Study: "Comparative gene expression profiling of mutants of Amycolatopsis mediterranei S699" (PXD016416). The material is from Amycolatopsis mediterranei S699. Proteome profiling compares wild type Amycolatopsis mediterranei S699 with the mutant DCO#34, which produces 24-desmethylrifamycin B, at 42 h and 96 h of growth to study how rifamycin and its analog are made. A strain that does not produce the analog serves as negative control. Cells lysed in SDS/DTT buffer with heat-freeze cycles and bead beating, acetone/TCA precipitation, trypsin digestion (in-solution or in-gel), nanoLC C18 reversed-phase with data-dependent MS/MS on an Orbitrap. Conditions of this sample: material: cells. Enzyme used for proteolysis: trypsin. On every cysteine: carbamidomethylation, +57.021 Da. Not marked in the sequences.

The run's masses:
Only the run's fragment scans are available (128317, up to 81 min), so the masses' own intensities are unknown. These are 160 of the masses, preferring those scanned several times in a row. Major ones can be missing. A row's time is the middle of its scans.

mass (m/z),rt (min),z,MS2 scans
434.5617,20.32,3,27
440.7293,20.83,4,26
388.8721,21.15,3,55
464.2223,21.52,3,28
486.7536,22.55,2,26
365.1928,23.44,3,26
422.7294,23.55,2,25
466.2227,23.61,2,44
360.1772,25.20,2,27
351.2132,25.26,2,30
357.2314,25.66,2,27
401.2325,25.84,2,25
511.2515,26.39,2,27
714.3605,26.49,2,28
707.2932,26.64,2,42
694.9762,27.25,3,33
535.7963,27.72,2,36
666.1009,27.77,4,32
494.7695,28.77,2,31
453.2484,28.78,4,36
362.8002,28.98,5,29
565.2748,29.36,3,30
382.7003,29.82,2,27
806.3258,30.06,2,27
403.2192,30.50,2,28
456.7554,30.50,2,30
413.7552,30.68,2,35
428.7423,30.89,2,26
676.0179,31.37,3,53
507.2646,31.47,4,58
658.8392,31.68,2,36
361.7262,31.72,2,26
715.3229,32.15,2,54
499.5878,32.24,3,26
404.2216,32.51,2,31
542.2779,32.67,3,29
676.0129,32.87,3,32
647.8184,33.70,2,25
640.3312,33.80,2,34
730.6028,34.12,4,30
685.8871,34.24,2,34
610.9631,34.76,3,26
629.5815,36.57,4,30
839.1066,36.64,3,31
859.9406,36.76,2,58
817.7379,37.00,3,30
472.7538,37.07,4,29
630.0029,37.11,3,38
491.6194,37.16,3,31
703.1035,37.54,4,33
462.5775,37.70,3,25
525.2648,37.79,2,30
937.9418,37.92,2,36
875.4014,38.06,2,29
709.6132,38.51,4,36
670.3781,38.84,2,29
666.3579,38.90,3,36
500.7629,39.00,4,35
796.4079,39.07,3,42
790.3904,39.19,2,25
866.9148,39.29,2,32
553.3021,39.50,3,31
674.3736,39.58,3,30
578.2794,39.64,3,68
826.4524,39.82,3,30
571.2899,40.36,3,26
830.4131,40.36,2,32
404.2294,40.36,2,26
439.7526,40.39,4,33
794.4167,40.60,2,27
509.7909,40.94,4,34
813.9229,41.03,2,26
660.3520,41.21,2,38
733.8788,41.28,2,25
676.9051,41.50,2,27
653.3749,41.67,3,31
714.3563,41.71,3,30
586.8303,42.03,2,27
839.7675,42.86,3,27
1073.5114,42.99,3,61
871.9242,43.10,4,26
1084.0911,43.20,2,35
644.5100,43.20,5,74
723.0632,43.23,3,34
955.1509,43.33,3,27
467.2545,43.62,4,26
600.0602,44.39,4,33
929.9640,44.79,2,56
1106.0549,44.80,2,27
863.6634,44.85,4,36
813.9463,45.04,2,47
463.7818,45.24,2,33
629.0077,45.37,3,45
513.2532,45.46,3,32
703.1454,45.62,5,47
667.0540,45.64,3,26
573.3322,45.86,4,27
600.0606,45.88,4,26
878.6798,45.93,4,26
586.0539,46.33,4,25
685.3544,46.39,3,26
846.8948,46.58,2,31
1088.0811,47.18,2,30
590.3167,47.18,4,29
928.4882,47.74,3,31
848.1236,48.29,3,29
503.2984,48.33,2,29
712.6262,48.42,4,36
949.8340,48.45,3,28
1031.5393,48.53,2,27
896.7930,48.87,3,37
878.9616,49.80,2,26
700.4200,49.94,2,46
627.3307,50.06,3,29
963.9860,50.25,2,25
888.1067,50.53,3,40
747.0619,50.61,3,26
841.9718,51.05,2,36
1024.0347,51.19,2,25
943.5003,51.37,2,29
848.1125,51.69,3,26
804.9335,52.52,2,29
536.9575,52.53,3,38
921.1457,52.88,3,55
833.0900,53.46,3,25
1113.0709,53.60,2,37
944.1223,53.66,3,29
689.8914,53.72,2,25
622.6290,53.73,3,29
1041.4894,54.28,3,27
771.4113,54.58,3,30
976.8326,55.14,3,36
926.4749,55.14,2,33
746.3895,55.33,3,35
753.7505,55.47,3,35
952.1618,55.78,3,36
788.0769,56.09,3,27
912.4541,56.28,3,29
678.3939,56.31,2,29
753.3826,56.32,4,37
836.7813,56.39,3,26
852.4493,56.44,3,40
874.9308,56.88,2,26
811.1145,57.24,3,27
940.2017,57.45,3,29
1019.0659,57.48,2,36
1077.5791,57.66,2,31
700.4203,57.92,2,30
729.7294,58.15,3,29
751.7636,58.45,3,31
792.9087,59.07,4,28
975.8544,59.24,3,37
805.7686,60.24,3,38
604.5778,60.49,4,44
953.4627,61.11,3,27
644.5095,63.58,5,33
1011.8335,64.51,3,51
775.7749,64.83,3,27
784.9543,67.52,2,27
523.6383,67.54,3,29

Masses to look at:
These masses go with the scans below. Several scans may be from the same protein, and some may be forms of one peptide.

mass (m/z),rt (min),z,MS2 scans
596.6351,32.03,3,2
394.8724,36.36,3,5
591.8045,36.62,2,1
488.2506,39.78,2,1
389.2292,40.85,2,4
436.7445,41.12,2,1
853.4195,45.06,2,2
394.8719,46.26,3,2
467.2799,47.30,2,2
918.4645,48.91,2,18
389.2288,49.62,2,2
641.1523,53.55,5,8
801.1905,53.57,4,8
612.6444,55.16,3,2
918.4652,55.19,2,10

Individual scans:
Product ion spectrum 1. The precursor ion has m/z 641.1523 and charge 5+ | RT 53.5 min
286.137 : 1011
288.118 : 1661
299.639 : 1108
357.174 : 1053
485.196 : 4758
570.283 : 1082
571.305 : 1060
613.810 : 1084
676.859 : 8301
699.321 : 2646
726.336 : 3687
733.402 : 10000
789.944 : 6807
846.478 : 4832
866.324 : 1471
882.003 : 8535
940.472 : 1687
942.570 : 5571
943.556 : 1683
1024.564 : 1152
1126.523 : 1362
Explained peaks: 286.14 -> DAV internal, 288.12 -> TDA internal, 357.17 -> GGEL internal, 485.20 -> PGSGGE internal, 570.28 -> b7, 676.86 -> y12++, 699.32 -> b8, 733.40 -> y13++, 789.94 -> y14++, 846.48 -> y15++, 882.00 -> y16++, 940.47 -> b10, 942.57 -> y8, 1024.56 -> y19++
Possible sequences: {"ITPGSGGELQLTDAVALLISEGHPVHVVVHR": "90%"}

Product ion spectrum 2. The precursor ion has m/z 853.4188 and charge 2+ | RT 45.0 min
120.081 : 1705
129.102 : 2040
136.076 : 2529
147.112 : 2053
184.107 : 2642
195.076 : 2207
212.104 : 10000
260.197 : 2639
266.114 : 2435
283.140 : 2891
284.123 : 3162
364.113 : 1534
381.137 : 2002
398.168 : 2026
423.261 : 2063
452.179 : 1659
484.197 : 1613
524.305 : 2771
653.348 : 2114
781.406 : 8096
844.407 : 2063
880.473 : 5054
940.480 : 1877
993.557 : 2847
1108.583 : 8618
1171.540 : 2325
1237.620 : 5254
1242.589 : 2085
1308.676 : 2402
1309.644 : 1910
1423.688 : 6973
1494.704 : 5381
Explained peaks: 129.10 -> y1-H2O, 136.08 -> Y immonium, 147.11 -> y1, 184.11 -> a2, 195.08 -> b2-NH3, 212.10 -> b2, 260.20 -> y2, 266.11 -> b3-NH3, 283.14 -> b3, 284.12 -> PAD internal, 381.14 -> b4-NH3, 398.17 -> b4, 423.26 -> y3, 452.18 -> b5-NH3, 524.31 -> y4, 653.35 -> y5, 781.41 -> y6, 844.41 -> precursor-H2O++, 880.47 -> y7, 993.56 -> y8, 1108.58 -> y9, 1237.62 -> y10, 1308.68 -> y11, 1423.69 -> y12, 1494.70 -> y13
Possible sequences: {"NPADAEDLVQETYLK": "99%"}

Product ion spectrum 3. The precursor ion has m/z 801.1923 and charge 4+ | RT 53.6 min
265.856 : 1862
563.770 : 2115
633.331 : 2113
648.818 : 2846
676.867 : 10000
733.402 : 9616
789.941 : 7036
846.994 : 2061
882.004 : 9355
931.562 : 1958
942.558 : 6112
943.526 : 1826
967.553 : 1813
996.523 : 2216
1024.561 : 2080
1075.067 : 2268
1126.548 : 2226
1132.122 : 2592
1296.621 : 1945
The same neutral mass as scan 1, in a different charge state and at about the same time. Recurring here: that scan's y8, y12++, y13++, y14++, y16++ and y19++.
Explained peaks: 676.87 -> y12++, 733.40 -> y13++, 789.94 -> y14++, 882.00 -> y16++, 942.56 -> y8, 996.52 -> y29+++, 1024.56 -> y19++
Possible sequences: {"ITPGSGGELQLTDAVALLISEGHPVHVVVHR": "60%"}

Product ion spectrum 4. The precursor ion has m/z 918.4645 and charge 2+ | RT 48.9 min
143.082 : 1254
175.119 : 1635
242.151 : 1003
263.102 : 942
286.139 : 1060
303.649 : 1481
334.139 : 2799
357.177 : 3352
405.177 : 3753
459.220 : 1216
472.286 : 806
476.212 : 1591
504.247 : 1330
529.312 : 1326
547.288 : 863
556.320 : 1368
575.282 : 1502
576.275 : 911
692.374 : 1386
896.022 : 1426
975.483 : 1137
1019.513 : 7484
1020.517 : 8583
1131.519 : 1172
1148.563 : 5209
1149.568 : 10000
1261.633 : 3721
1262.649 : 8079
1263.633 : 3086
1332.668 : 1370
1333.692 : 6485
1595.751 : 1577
Explained peaks: 143.08 -> b2, 175.12 -> y1, 242.15 -> b3, 286.14 -> AVD internal, 334.14 -> DFA internal, 357.18 -> b4, 405.18 -> YGPS internal, 472.29 -> y4, 504.25 -> b5, 529.31 -> y5, 547.29 -> a6, 575.28 -> b6, 692.37 -> y6, 1019.51 -> y9, 1020.52 -> y9 M+1, 1131.52 -> y10-NH3, 1148.56 -> y10, 1261.63 -> y11, 1332.67 -> y12
Possible sequences: {"AAVDFALETPEYGPSLR": "99%"}

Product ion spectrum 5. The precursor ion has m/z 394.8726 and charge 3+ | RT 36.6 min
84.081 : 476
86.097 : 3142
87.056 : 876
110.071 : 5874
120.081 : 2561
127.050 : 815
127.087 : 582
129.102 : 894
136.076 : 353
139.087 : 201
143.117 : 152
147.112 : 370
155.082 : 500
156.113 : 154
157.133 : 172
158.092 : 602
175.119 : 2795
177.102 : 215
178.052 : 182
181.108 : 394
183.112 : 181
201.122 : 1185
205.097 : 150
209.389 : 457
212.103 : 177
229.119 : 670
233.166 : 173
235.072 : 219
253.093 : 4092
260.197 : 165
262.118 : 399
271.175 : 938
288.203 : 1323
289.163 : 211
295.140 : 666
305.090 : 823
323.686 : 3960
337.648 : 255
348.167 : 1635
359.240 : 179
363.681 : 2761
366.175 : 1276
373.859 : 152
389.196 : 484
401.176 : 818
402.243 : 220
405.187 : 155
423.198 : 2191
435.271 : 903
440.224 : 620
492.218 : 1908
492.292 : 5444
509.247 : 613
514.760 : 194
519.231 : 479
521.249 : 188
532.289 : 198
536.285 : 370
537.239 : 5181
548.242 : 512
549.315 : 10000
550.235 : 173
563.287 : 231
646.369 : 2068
Explained peaks: 86.10 -> L/I immonium, 87.06 -> N immonium, 110.07 -> H immonium, 120.08 -> F immonium, 127.05 -> b2++, 127.09 -> PG-CO internal, 155.08 -> PG internal, 158.09 -> y1-NH3, 175.12 -> y1, 177.10 -> GF-CO internal, 201.12 -> DL-CO internal, 205.10 -> GF internal, 212.10 -> b4++, 229.12 -> DL internal, 253.09 -> b2, 262.12 -> GGF internal, 271.18 -> y2-NH3, 288.20 -> y2, 323.69 -> y6++, 337.65 -> b7-NH3++, 348.17 -> b3-H2O, 366.18 -> b3, 389.20 -> precursor-NH3+++, 405.19 -> b4-H2O, 423.20 -> b4, 435.27 -> y3, 492.29 -> y4, 509.25 -> a5, 514.76 -> y10-NH3++, 519.23 -> b5-H2O, 532.29 -> y5-NH3, 537.24 -> b5, 549.32 -> y5, 646.37 -> y6
Possible sequences: {"HDLGNPGGFLR": "99%"}

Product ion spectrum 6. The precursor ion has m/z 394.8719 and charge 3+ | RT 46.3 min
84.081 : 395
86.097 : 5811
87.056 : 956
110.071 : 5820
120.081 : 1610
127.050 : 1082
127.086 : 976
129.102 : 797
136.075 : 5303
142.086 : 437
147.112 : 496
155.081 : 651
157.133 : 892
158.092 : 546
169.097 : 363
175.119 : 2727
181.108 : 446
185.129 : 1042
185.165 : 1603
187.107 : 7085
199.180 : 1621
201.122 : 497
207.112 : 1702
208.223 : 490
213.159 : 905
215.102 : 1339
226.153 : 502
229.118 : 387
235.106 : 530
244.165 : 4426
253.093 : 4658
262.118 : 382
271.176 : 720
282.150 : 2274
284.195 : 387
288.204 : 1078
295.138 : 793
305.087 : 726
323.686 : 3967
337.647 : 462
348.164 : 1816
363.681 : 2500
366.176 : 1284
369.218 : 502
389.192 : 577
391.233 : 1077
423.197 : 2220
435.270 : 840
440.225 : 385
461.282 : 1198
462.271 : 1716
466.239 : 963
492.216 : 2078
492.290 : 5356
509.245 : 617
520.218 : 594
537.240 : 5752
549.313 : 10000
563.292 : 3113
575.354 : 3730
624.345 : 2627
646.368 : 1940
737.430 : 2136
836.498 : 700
The same precursor as scan 5, but 10 min later. The peaks in common include scan 5's b5, y1, y2, y3, y4, y5, y6 and y6++.
Explained peaks: 86.10 -> L/I immonium, 87.06 -> N immonium, 110.07 -> H immonium, 120.08 -> F immonium, 127.05 -> b2++, 127.09 -> PG-CO internal, 155.08 -> PG internal, 158.09 -> y1-NH3, 175.12 -> y1, 201.12 -> DL-CO internal, 229.12 -> DL internal, 253.09 -> b2, 262.12 -> GGF internal, 271.18 -> y2-NH3, 288.20 -> y2, 323.69 -> y6++, 337.65 -> b7-NH3++, 348.16 -> b3-H2O, 366.18 -> b3, 389.19 -> precursor-NH3+++, 423.20 -> b4, 435.27 -> y3, 492.29 -> y4, 509.25 -> a5, 520.22 -> b5-NH3, 537.24 -> b5, 549.31 -> y5, 646.37 -> y6
Possible sequences: {"HDLGNPGGFLR": "99%"}

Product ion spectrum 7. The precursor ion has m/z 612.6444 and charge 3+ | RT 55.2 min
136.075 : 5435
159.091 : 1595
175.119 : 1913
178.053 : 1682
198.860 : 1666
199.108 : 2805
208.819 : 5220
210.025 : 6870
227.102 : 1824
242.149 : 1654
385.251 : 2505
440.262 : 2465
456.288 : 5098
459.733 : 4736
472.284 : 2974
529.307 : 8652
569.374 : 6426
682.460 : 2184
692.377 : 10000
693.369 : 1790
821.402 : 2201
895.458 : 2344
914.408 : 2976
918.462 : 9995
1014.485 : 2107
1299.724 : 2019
The same neutral mass as scan 4, in a different charge state, but 6 min later. The peaks in common include that scan's b3, y1, y4, y5 and y6.
Explained peaks: 136.08 -> Y immonium, 175.12 -> y1, 199.11 -> TP internal, 227.10 -> PE internal, 242.15 -> b3, 459.73 -> y8++, 472.28 -> y4, 529.31 -> y5, 692.38 -> y6, 821.40 -> y7, 918.46 -> b9
Possible sequences: {"AAVDFALETPEYGPSLR": "90%"}

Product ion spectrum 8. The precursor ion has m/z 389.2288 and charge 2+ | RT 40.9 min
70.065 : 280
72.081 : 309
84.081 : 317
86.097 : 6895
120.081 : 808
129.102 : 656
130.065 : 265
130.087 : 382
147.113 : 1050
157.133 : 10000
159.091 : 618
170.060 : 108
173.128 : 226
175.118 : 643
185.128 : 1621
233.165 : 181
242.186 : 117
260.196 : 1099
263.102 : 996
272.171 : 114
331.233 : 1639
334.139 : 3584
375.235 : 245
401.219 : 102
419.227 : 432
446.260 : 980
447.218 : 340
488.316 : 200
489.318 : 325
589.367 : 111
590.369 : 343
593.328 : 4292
Explained peaks: 84.08 -> K-NH3 immonium, 86.10 -> L/I immonium, 120.08 -> F immonium, 129.10 -> y1-H2O, 130.09 -> y1-NH3, 147.11 -> y1, 157.13 -> a2, 185.13 -> b2, 242.19 -> y2-H2O, 260.20 -> y2, 263.10 -> FD internal, 331.23 -> y3, 334.14 -> FDA internal, 419.23 -> a4, 446.26 -> y4, 447.22 -> b4, 593.33 -> y5
Possible sequences: {"AIFDALK": "99%"}

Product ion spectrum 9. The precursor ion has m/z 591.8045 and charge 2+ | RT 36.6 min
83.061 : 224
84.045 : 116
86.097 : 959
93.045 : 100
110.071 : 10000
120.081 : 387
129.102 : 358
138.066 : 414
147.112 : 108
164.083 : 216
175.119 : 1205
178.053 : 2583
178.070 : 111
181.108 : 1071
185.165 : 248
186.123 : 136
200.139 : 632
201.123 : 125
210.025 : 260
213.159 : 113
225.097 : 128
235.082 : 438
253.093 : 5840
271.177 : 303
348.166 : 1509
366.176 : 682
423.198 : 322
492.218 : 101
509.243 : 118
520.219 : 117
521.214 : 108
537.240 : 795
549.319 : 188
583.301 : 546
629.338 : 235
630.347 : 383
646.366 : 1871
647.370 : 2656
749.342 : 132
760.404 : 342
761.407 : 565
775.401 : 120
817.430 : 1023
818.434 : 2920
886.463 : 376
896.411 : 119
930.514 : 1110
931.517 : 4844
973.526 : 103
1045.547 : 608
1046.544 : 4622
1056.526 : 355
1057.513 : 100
Same neutral mass as scan 6, at another charge, but 10 min earlier. The peaks in common include scan 6's b2, b3, b4, b5, y1, y5 and y6.
Explained peaks: 86.10 -> L/I immonium, 110.07 -> H immonium, 120.08 -> F immonium, 175.12 -> y1, 225.10 -> a2, 235.08 -> b2-H2O, 253.09 -> b2, 271.18 -> y2-NH3, 348.17 -> b3-H2O, 366.18 -> b3, 423.20 -> b4, 509.24 -> a5, 520.22 -> b5-NH3, 537.24 -> b5, 549.32 -> y5, 629.34 -> y6-NH3, 646.37 -> y6, 760.40 -> y7, 817.43 -> y8, 930.51 -> y9, 1045.55 -> y10
Possible sequences: {"HDLGNPGGFLR": "99%"}

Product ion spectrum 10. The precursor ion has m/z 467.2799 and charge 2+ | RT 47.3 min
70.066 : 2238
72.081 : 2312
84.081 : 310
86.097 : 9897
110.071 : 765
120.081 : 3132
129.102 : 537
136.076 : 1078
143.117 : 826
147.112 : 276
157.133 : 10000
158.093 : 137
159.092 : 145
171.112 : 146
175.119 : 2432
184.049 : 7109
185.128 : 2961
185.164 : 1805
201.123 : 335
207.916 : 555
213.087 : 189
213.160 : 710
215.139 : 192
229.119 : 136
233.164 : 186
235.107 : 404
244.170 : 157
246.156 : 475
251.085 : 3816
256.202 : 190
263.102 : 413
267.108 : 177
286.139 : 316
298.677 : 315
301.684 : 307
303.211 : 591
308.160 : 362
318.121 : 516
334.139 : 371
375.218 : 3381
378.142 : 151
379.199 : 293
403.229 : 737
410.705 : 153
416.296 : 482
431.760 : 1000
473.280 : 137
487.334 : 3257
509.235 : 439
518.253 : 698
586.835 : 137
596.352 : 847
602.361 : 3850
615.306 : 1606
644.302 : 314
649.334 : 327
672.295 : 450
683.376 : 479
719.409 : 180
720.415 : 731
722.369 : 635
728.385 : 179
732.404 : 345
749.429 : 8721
Relative to scan 8, the neutral mass is about 156.10 Da heavier. The peaks in common include scan 8's b2. Shifted by that mass: that scan's y1 to 303.21 (y2 here), y2 to 416.30 (y3 here), y3 to 487.33 (y4 here), y4 to 602.36 (y5 here), y5 to 749.43 (y6 here).
Explained peaks: 84.08 -> K-NH3 immonium, 86.10 -> L/I immonium, 120.08 -> F immonium, 157.13 -> a2, 158.09 -> y1-NH3, 175.12 -> y1, 185.13 -> b2, 235.11 -> FD-CO internal, 244.17 -> y4++, 263.10 -> FD internal, 301.68 -> y5++, 303.21 -> y2, 334.14 -> FDA internal, 375.22 -> y6++, 416.30 -> y3, 431.76 -> y7++, 487.33 -> y4, 602.36 -> y5, 732.40 -> y6-NH3, 749.43 -> y6
Possible sequences: {"AIFDALKR": "99%"}

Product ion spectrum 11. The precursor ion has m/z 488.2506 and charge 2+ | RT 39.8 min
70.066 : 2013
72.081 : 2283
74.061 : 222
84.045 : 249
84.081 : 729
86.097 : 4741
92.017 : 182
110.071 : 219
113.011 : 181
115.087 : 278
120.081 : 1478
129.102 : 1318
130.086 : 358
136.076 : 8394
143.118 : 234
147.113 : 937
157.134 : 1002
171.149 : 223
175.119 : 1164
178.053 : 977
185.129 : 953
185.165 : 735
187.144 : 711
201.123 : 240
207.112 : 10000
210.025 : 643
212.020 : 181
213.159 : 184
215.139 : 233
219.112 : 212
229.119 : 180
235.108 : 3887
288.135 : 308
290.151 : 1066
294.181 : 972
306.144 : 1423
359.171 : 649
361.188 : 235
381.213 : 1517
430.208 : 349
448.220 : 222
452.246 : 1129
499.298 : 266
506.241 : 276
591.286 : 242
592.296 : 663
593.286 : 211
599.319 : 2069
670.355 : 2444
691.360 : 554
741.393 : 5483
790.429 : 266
Explained peaks: 84.08 -> K-NH3 immonium, 120.08 -> F immonium, 129.10 -> y1-H2O, 130.09 -> y1-NH3, 136.08 -> Y immonium, 147.11 -> y1, 207.11 -> a2, 219.11 -> AF internal, 235.11 -> b2, 288.14 -> b3-H2O, 290.15 -> AAF internal, 294.18 -> y2, 306.14 -> b3, 359.17 -> b4-H2O, 361.19 -> AAFA internal, 381.21 -> y3, 452.25 -> y4, 506.24 -> b5-H2O, 599.32 -> y5, 670.36 -> y6, 741.39 -> y7
Possible sequences: {"AYAAFASFK": "99%"}

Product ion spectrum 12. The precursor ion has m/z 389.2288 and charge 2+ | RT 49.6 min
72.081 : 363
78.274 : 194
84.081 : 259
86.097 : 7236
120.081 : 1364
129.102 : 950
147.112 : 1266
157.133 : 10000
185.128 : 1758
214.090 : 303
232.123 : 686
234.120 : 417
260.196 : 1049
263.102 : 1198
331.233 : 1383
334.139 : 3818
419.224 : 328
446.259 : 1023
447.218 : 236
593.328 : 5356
The same precursor as scan 8, but 9 min later. Recurring here: scan 8's b2, b4, y1, y2, y3, y4 and y5.
Explained peaks: 84.08 -> K-NH3 immonium, 86.10 -> L/I immonium, 120.08 -> F immonium, 129.10 -> y1-H2O, 147.11 -> y1, 157.13 -> a2, 185.13 -> b2, 260.20 -> y2, 263.10 -> FD internal, 331.23 -> y3, 334.14 -> FDA internal, 446.26 -> y4, 447.22 -> b4, 593.33 -> y5
Possible sequences: {"AIFDALK": "99%"}

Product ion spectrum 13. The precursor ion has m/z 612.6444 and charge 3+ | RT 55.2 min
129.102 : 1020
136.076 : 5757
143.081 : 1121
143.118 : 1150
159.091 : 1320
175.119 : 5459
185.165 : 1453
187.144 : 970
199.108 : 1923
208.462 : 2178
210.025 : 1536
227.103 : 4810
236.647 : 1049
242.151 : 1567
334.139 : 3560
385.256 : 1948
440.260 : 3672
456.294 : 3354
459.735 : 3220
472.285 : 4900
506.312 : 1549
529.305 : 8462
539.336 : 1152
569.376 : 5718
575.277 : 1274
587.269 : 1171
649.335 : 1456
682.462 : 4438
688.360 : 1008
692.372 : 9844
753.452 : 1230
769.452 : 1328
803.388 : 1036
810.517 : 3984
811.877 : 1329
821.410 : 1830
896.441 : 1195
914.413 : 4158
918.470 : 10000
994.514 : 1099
Same precursor as scan 7 and at about the same time. Recurring here: scan 7's b3, b9, y1, y4, y5, y6, y7 and y8++.
Explained peaks: 136.08 -> Y immonium, 143.08 -> b2, 175.12 -> y1, 199.11 -> TP internal, 227.10 -> PE internal, 236.65 -> y4++, 242.15 -> b3, 334.14 -> DFA internal, 459.74 -> y8++, 472.29 -> y4, 529.31 -> y5, 575.28 -> b6, 688.36 -> b7, 692.37 -> y6, 821.41 -> y7, 918.47 -> b9
Possible sequences: {"AAVDFALETPEYGPSLR": "99%"}

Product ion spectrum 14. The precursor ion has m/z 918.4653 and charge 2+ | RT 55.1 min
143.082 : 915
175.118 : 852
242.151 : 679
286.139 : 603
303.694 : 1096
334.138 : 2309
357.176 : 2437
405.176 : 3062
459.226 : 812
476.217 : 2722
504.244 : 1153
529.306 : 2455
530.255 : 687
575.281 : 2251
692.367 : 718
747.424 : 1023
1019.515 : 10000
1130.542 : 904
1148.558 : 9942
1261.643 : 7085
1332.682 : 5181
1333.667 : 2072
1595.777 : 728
The same precursor as scan 4, but 6 min later. Recurring here: scan 4's b6, y1, y5, y6, y9, y10, y11 and y12.
Explained peaks: 143.08 -> b2, 175.12 -> y1, 242.15 -> b3, 286.14 -> AVD internal, 334.14 -> DFA internal, 357.18 -> b4, 405.18 -> YGPS internal, 504.24 -> b5, 529.31 -> y5, 575.28 -> b6, 692.37 -> y6, 1019.52 -> y9, 1130.54 -> y10-H2O, 1148.56 -> y10, 1261.64 -> y11, 1332.68 -> y12
Possible sequences: {"AAVDFALETPEYGPSLR": "99%"}

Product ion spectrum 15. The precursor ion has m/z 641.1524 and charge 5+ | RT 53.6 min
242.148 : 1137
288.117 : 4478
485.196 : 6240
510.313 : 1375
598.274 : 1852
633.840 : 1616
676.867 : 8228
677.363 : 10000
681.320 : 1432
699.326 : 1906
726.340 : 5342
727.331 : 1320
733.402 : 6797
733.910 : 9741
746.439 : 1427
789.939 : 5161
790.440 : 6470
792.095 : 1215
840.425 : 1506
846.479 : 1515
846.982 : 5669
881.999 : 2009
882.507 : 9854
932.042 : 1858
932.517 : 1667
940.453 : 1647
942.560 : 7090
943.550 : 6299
The same precursor as scan 1 and at about the same time. Recurring here: scan 1's b8, y8, y12++, y13++, y14++, y15++ and y16++.
Explained peaks: 242.15 -> AVA internal, 288.12 -> TDA internal, 485.20 -> PGSGGE internal, 510.31 -> y4, 676.87 -> y12++, 677.36 -> y12++ M+1, 681.32 -> b8-H2O, 699.33 -> b8, 733.40 -> y13++, 733.91 -> y13++ M+1, 746.44 -> y6, 789.94 -> y14++, 790.44 -> y14++ M+1, 846.48 -> y15++, 882.00 -> y16++, 942.56 -> y8
Possible sequences: {"ITPGSGGELQLTDAVALLISEGHPVHVVVHR": "90%"}

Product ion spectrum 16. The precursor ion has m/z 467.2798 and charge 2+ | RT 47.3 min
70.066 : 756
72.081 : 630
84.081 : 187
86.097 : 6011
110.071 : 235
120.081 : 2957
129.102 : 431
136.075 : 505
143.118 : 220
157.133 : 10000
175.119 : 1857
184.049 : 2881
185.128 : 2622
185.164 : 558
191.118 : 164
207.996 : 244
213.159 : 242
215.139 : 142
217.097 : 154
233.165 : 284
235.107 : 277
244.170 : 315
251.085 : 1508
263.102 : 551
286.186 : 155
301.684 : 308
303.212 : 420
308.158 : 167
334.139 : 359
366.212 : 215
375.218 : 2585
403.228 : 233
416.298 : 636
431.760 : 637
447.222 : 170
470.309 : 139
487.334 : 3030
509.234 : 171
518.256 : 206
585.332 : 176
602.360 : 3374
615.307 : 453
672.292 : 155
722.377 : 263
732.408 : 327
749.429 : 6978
Same precursor as scan 10 and at about the same time. The peaks in common include scan 10's y3, y4, y4++, y5, y5++, y6, y6++ and y7++.
Explained peaks: 84.08 -> K-NH3 immonium, 86.10 -> L/I immonium, 120.08 -> F immonium, 157.13 -> a2, 175.12 -> y1, 185.13 -> b2, 235.11 -> FD-CO internal, 244.17 -> y4++, 263.10 -> FD internal, 286.19 -> y2-NH3, 301.68 -> y5++, 303.21 -> y2, 334.14 -> FDA internal, 366.21 -> y6-H2O++, 375.22 -> y6++, 416.30 -> y3, 431.76 -> y7++, 447.22 -> b4, 470.31 -> y4-NH3, 487.33 -> y4, 518.26 -> b5, 585.33 -> y5-NH3, 602.36 -> y5, 732.41 -> y6-NH3, 749.43 -> y6
Possible sequences: {"AIFDALKR": "99%"}

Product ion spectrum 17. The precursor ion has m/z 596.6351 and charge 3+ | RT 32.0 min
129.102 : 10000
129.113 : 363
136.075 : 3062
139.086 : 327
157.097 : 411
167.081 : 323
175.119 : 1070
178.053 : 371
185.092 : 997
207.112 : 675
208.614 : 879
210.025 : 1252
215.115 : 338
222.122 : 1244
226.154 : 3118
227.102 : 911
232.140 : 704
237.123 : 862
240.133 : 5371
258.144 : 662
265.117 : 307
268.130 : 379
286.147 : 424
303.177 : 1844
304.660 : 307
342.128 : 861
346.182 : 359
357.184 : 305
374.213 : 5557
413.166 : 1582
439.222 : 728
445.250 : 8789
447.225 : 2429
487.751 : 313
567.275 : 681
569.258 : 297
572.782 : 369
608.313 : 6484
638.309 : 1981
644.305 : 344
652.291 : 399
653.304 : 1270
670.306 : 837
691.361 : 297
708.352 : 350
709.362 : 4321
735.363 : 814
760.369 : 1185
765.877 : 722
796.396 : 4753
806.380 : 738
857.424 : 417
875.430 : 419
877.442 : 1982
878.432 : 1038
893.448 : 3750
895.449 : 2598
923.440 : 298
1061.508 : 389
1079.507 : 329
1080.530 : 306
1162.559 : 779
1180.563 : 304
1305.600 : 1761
Explained peaks: 129.11 -> R immonium, 136.08 -> Y immonium, 157.10 -> PS-CO internal, 167.08 -> PS-H2O internal, 175.12 -> y1, 185.09 -> PS internal, 215.12 -> y2-NH3, 226.15 -> KP internal, 227.10 -> PE internal, 232.14 -> y2, 237.12 -> TY-CO internal, 240.13 -> b2-H2O, 258.14 -> b2, 265.12 -> TY internal, 286.15 -> y3-NH3, 303.18 -> y3, 304.66 -> y6++, 342.13 -> PED internal, 346.18 -> y7-H2O++, 357.18 -> y4-NH3, 374.21 -> y4, 413.17 -> PEDA internal, 439.22 -> b8-H2O++, 445.25 -> y5, 447.23 -> y9++, 487.75 -> b9-H2O++, 567.28 -> PKPED internal, 608.31 -> y6, 638.31 -> PKPEDA internal, 644.31 -> y13-H2O++, 653.30 -> y13++, 708.35 -> y14-H2O++, 709.36 -> y7, 765.88 -> y15++, 796.40 -> y8, 875.43 -> y9-H2O, 877.44 -> b8-H2O, 893.45 -> y9, 895.45 -> b8, 1079.51 -> y11, 1162.56 -> b11-H2O, 1305.60 -> y13
Possible sequences: {"EKPKPEDAPSTYAAAGR": "99%"}

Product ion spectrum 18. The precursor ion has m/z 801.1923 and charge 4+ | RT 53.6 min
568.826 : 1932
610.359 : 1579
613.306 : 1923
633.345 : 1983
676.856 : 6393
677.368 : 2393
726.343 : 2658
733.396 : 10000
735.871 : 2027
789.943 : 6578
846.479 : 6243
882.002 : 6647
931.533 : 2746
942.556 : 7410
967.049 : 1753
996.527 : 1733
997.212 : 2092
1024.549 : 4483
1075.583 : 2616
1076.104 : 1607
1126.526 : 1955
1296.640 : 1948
Same neutral mass as scan 15, in a different charge state and at about the same time. The peaks in common include that scan's y8, y12++, y13++, y14++, y15++ and y16++.
Explained peaks: 568.83 -> y10++, 633.35 -> y11++, 676.86 -> y12++, 733.40 -> y13++, 789.94 -> y14++, 846.48 -> y15++, 882.00 -> y16++, 931.53 -> y17++, 942.56 -> y8, 967.05 -> y18++, 996.53 -> y29+++, 1024.55 -> y19++
Possible sequences: {"ITPGSGGELQLTDAVALLISEGHPVHVVVHR": "90%"}

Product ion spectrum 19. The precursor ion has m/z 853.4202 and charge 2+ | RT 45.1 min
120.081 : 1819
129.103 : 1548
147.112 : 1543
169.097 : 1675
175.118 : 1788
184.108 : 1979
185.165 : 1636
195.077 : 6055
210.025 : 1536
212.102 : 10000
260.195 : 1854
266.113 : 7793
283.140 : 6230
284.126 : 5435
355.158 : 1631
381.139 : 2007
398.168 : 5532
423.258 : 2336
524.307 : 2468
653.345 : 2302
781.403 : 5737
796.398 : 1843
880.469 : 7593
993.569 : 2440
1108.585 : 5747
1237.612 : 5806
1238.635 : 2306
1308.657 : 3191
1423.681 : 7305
The same precursor as scan 2 and at about the same time. Recurring here: that scan's y5, y6, y7, y8, y9, y10, y11 and y12.
Explained peaks: 129.10 -> y1-H2O, 147.11 -> y1, 169.10 -> PA internal, 184.11 -> a2, 195.08 -> b2-NH3, 212.10 -> b2, 260.20 -> y2, 266.11 -> b3-NH3, 283.14 -> b3, 355.16 -> PADA internal, 381.14 -> b4-NH3, 398.17 -> b4, 423.26 -> y3, 524.31 -> y4, 653.35 -> y5, 781.40 -> y6, 796.40 -> y14++, 880.47 -> y7, 993.57 -> y8, 1108.59 -> y9, 1237.61 -> y10, 1308.66 -> y11, 1423.68 -> y12
Possible sequences: {"NPADAEDLVQETYLK": "99%"}

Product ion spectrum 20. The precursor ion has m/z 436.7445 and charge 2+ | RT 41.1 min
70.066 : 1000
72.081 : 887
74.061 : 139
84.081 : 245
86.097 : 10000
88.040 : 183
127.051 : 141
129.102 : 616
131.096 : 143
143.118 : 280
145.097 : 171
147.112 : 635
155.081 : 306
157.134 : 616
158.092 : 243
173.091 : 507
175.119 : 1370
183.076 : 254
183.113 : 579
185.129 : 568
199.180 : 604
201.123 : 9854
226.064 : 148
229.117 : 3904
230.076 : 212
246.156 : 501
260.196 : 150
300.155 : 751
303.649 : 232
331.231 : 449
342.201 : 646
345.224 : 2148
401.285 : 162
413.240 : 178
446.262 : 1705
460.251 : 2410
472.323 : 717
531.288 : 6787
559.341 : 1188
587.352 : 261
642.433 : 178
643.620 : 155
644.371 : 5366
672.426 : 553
Explained peaks: 72.08 -> V immonium, 86.10 -> L/I immonium, 88.04 -> a1, 157.13 -> LA-CO internal, 158.09 -> y1-NH3, 175.12 -> y1, 185.13 -> LA internal, 201.12 -> a2, 229.12 -> b2, 246.16 -> y2, 300.16 -> LAD internal, 342.20 -> b3, 345.22 -> y3, 413.24 -> b4, 460.25 -> y4, 531.29 -> y5, 644.37 -> y6
Possible sequences: {"DLLADVAR": "99%"}
Probably co-isolated: EALIDALK (2+), giving 147.11 -> y1, 260.20 -> y2, 331.23 -> y3, 446.26 -> y4, 559.34 -> y5, 672.43 -> y6

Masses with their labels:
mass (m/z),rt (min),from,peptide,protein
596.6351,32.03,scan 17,EKPKPEDAPSTYAAAGR,UTP--glucose-1-phosphate uridylyltransferase (A0A9R0UDE3)
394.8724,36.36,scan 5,HDLGNPGGFLR,UTP--glucose-1-phosphate uridylyltransferase (A0A9R0UDE3)
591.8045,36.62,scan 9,HDLGNPGGFLR,UTP--glucose-1-phosphate uridylyltransferase (A0A9R0UDE3)
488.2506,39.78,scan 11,AYAAFASFK,"RNA polymerase sigma-70 factor, ECF subfamily protein (A0A9R0UDC3)"
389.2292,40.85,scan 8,AIFDALK,UTP--glucose-1-phosphate uridylyltransferase (A0A9R0UDE3)
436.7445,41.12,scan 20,DLLADVAR,"RNA polymerase sigma-70 factor, ECF subfamily protein (A0A9R0UDC3)"
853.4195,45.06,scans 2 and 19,NPADAEDLVQETYLK,"RNA polymerase sigma-70 factor, ECF subfamily protein (A0A9R0UDC3)"
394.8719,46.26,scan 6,HDLGNPGGFLR,UTP--glucose-1-phosphate uridylyltransferase (A0A9R0UDE3)
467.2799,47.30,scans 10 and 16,AIFDALKR,UTP--glucose-1-phosphate uridylyltransferase (A0A9R0UDE3)
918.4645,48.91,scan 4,AAVDFALETPEYGPSLR,UTP--glucose-1-phosphate uridylyltransferase (A0A9R0UDE3)
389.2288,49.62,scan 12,AIFDALK,UTP--glucose-1-phosphate uridylyltransferase (A0A9R0UDE3)
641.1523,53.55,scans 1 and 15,ITPGSGGELQLTDAVALLISEGHPVHVVVHR,UTP--glucose-1-phosphate uridylyltransferase (A0A9R0UDE3)
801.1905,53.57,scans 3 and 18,ITPGSGGELQLTDAVALLISEGHPVHVVVHR,UTP--glucose-1-phosphate uridylyltransferase (A0A9R0UDE3)
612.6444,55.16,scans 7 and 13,AAVDFALETPEYGPSLR,UTP--glucose-1-phosphate uridylyltransferase (A0A9R0UDE3)
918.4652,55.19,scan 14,AAVDFALETPEYGPSLR,UTP--glucose-1-phosphate uridylyltransferase (A0A9R0UDE3)

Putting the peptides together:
- Scans 1, 4, 5, 6, 7, 8, 9, 10, 12, 13, 14, 15, 16, 17 and 18: 6 peptides of UTP--glucose-1-phosphate uridylyltransferase (RAM_42685, A0A9R0UDE3). These scans cover residues 198-214, 220-258 and 262-289 of its 301 residues. Scan 3 may belong here too.
- Scans 2, 11, 19 and 20: 3 peptides of RNA polymerase sigma-70 factor, ECF subfamily protein (RAM_40980, A0A9R0UDC3). These scans cover residues 42-65 and 185-192 of its 207 residues.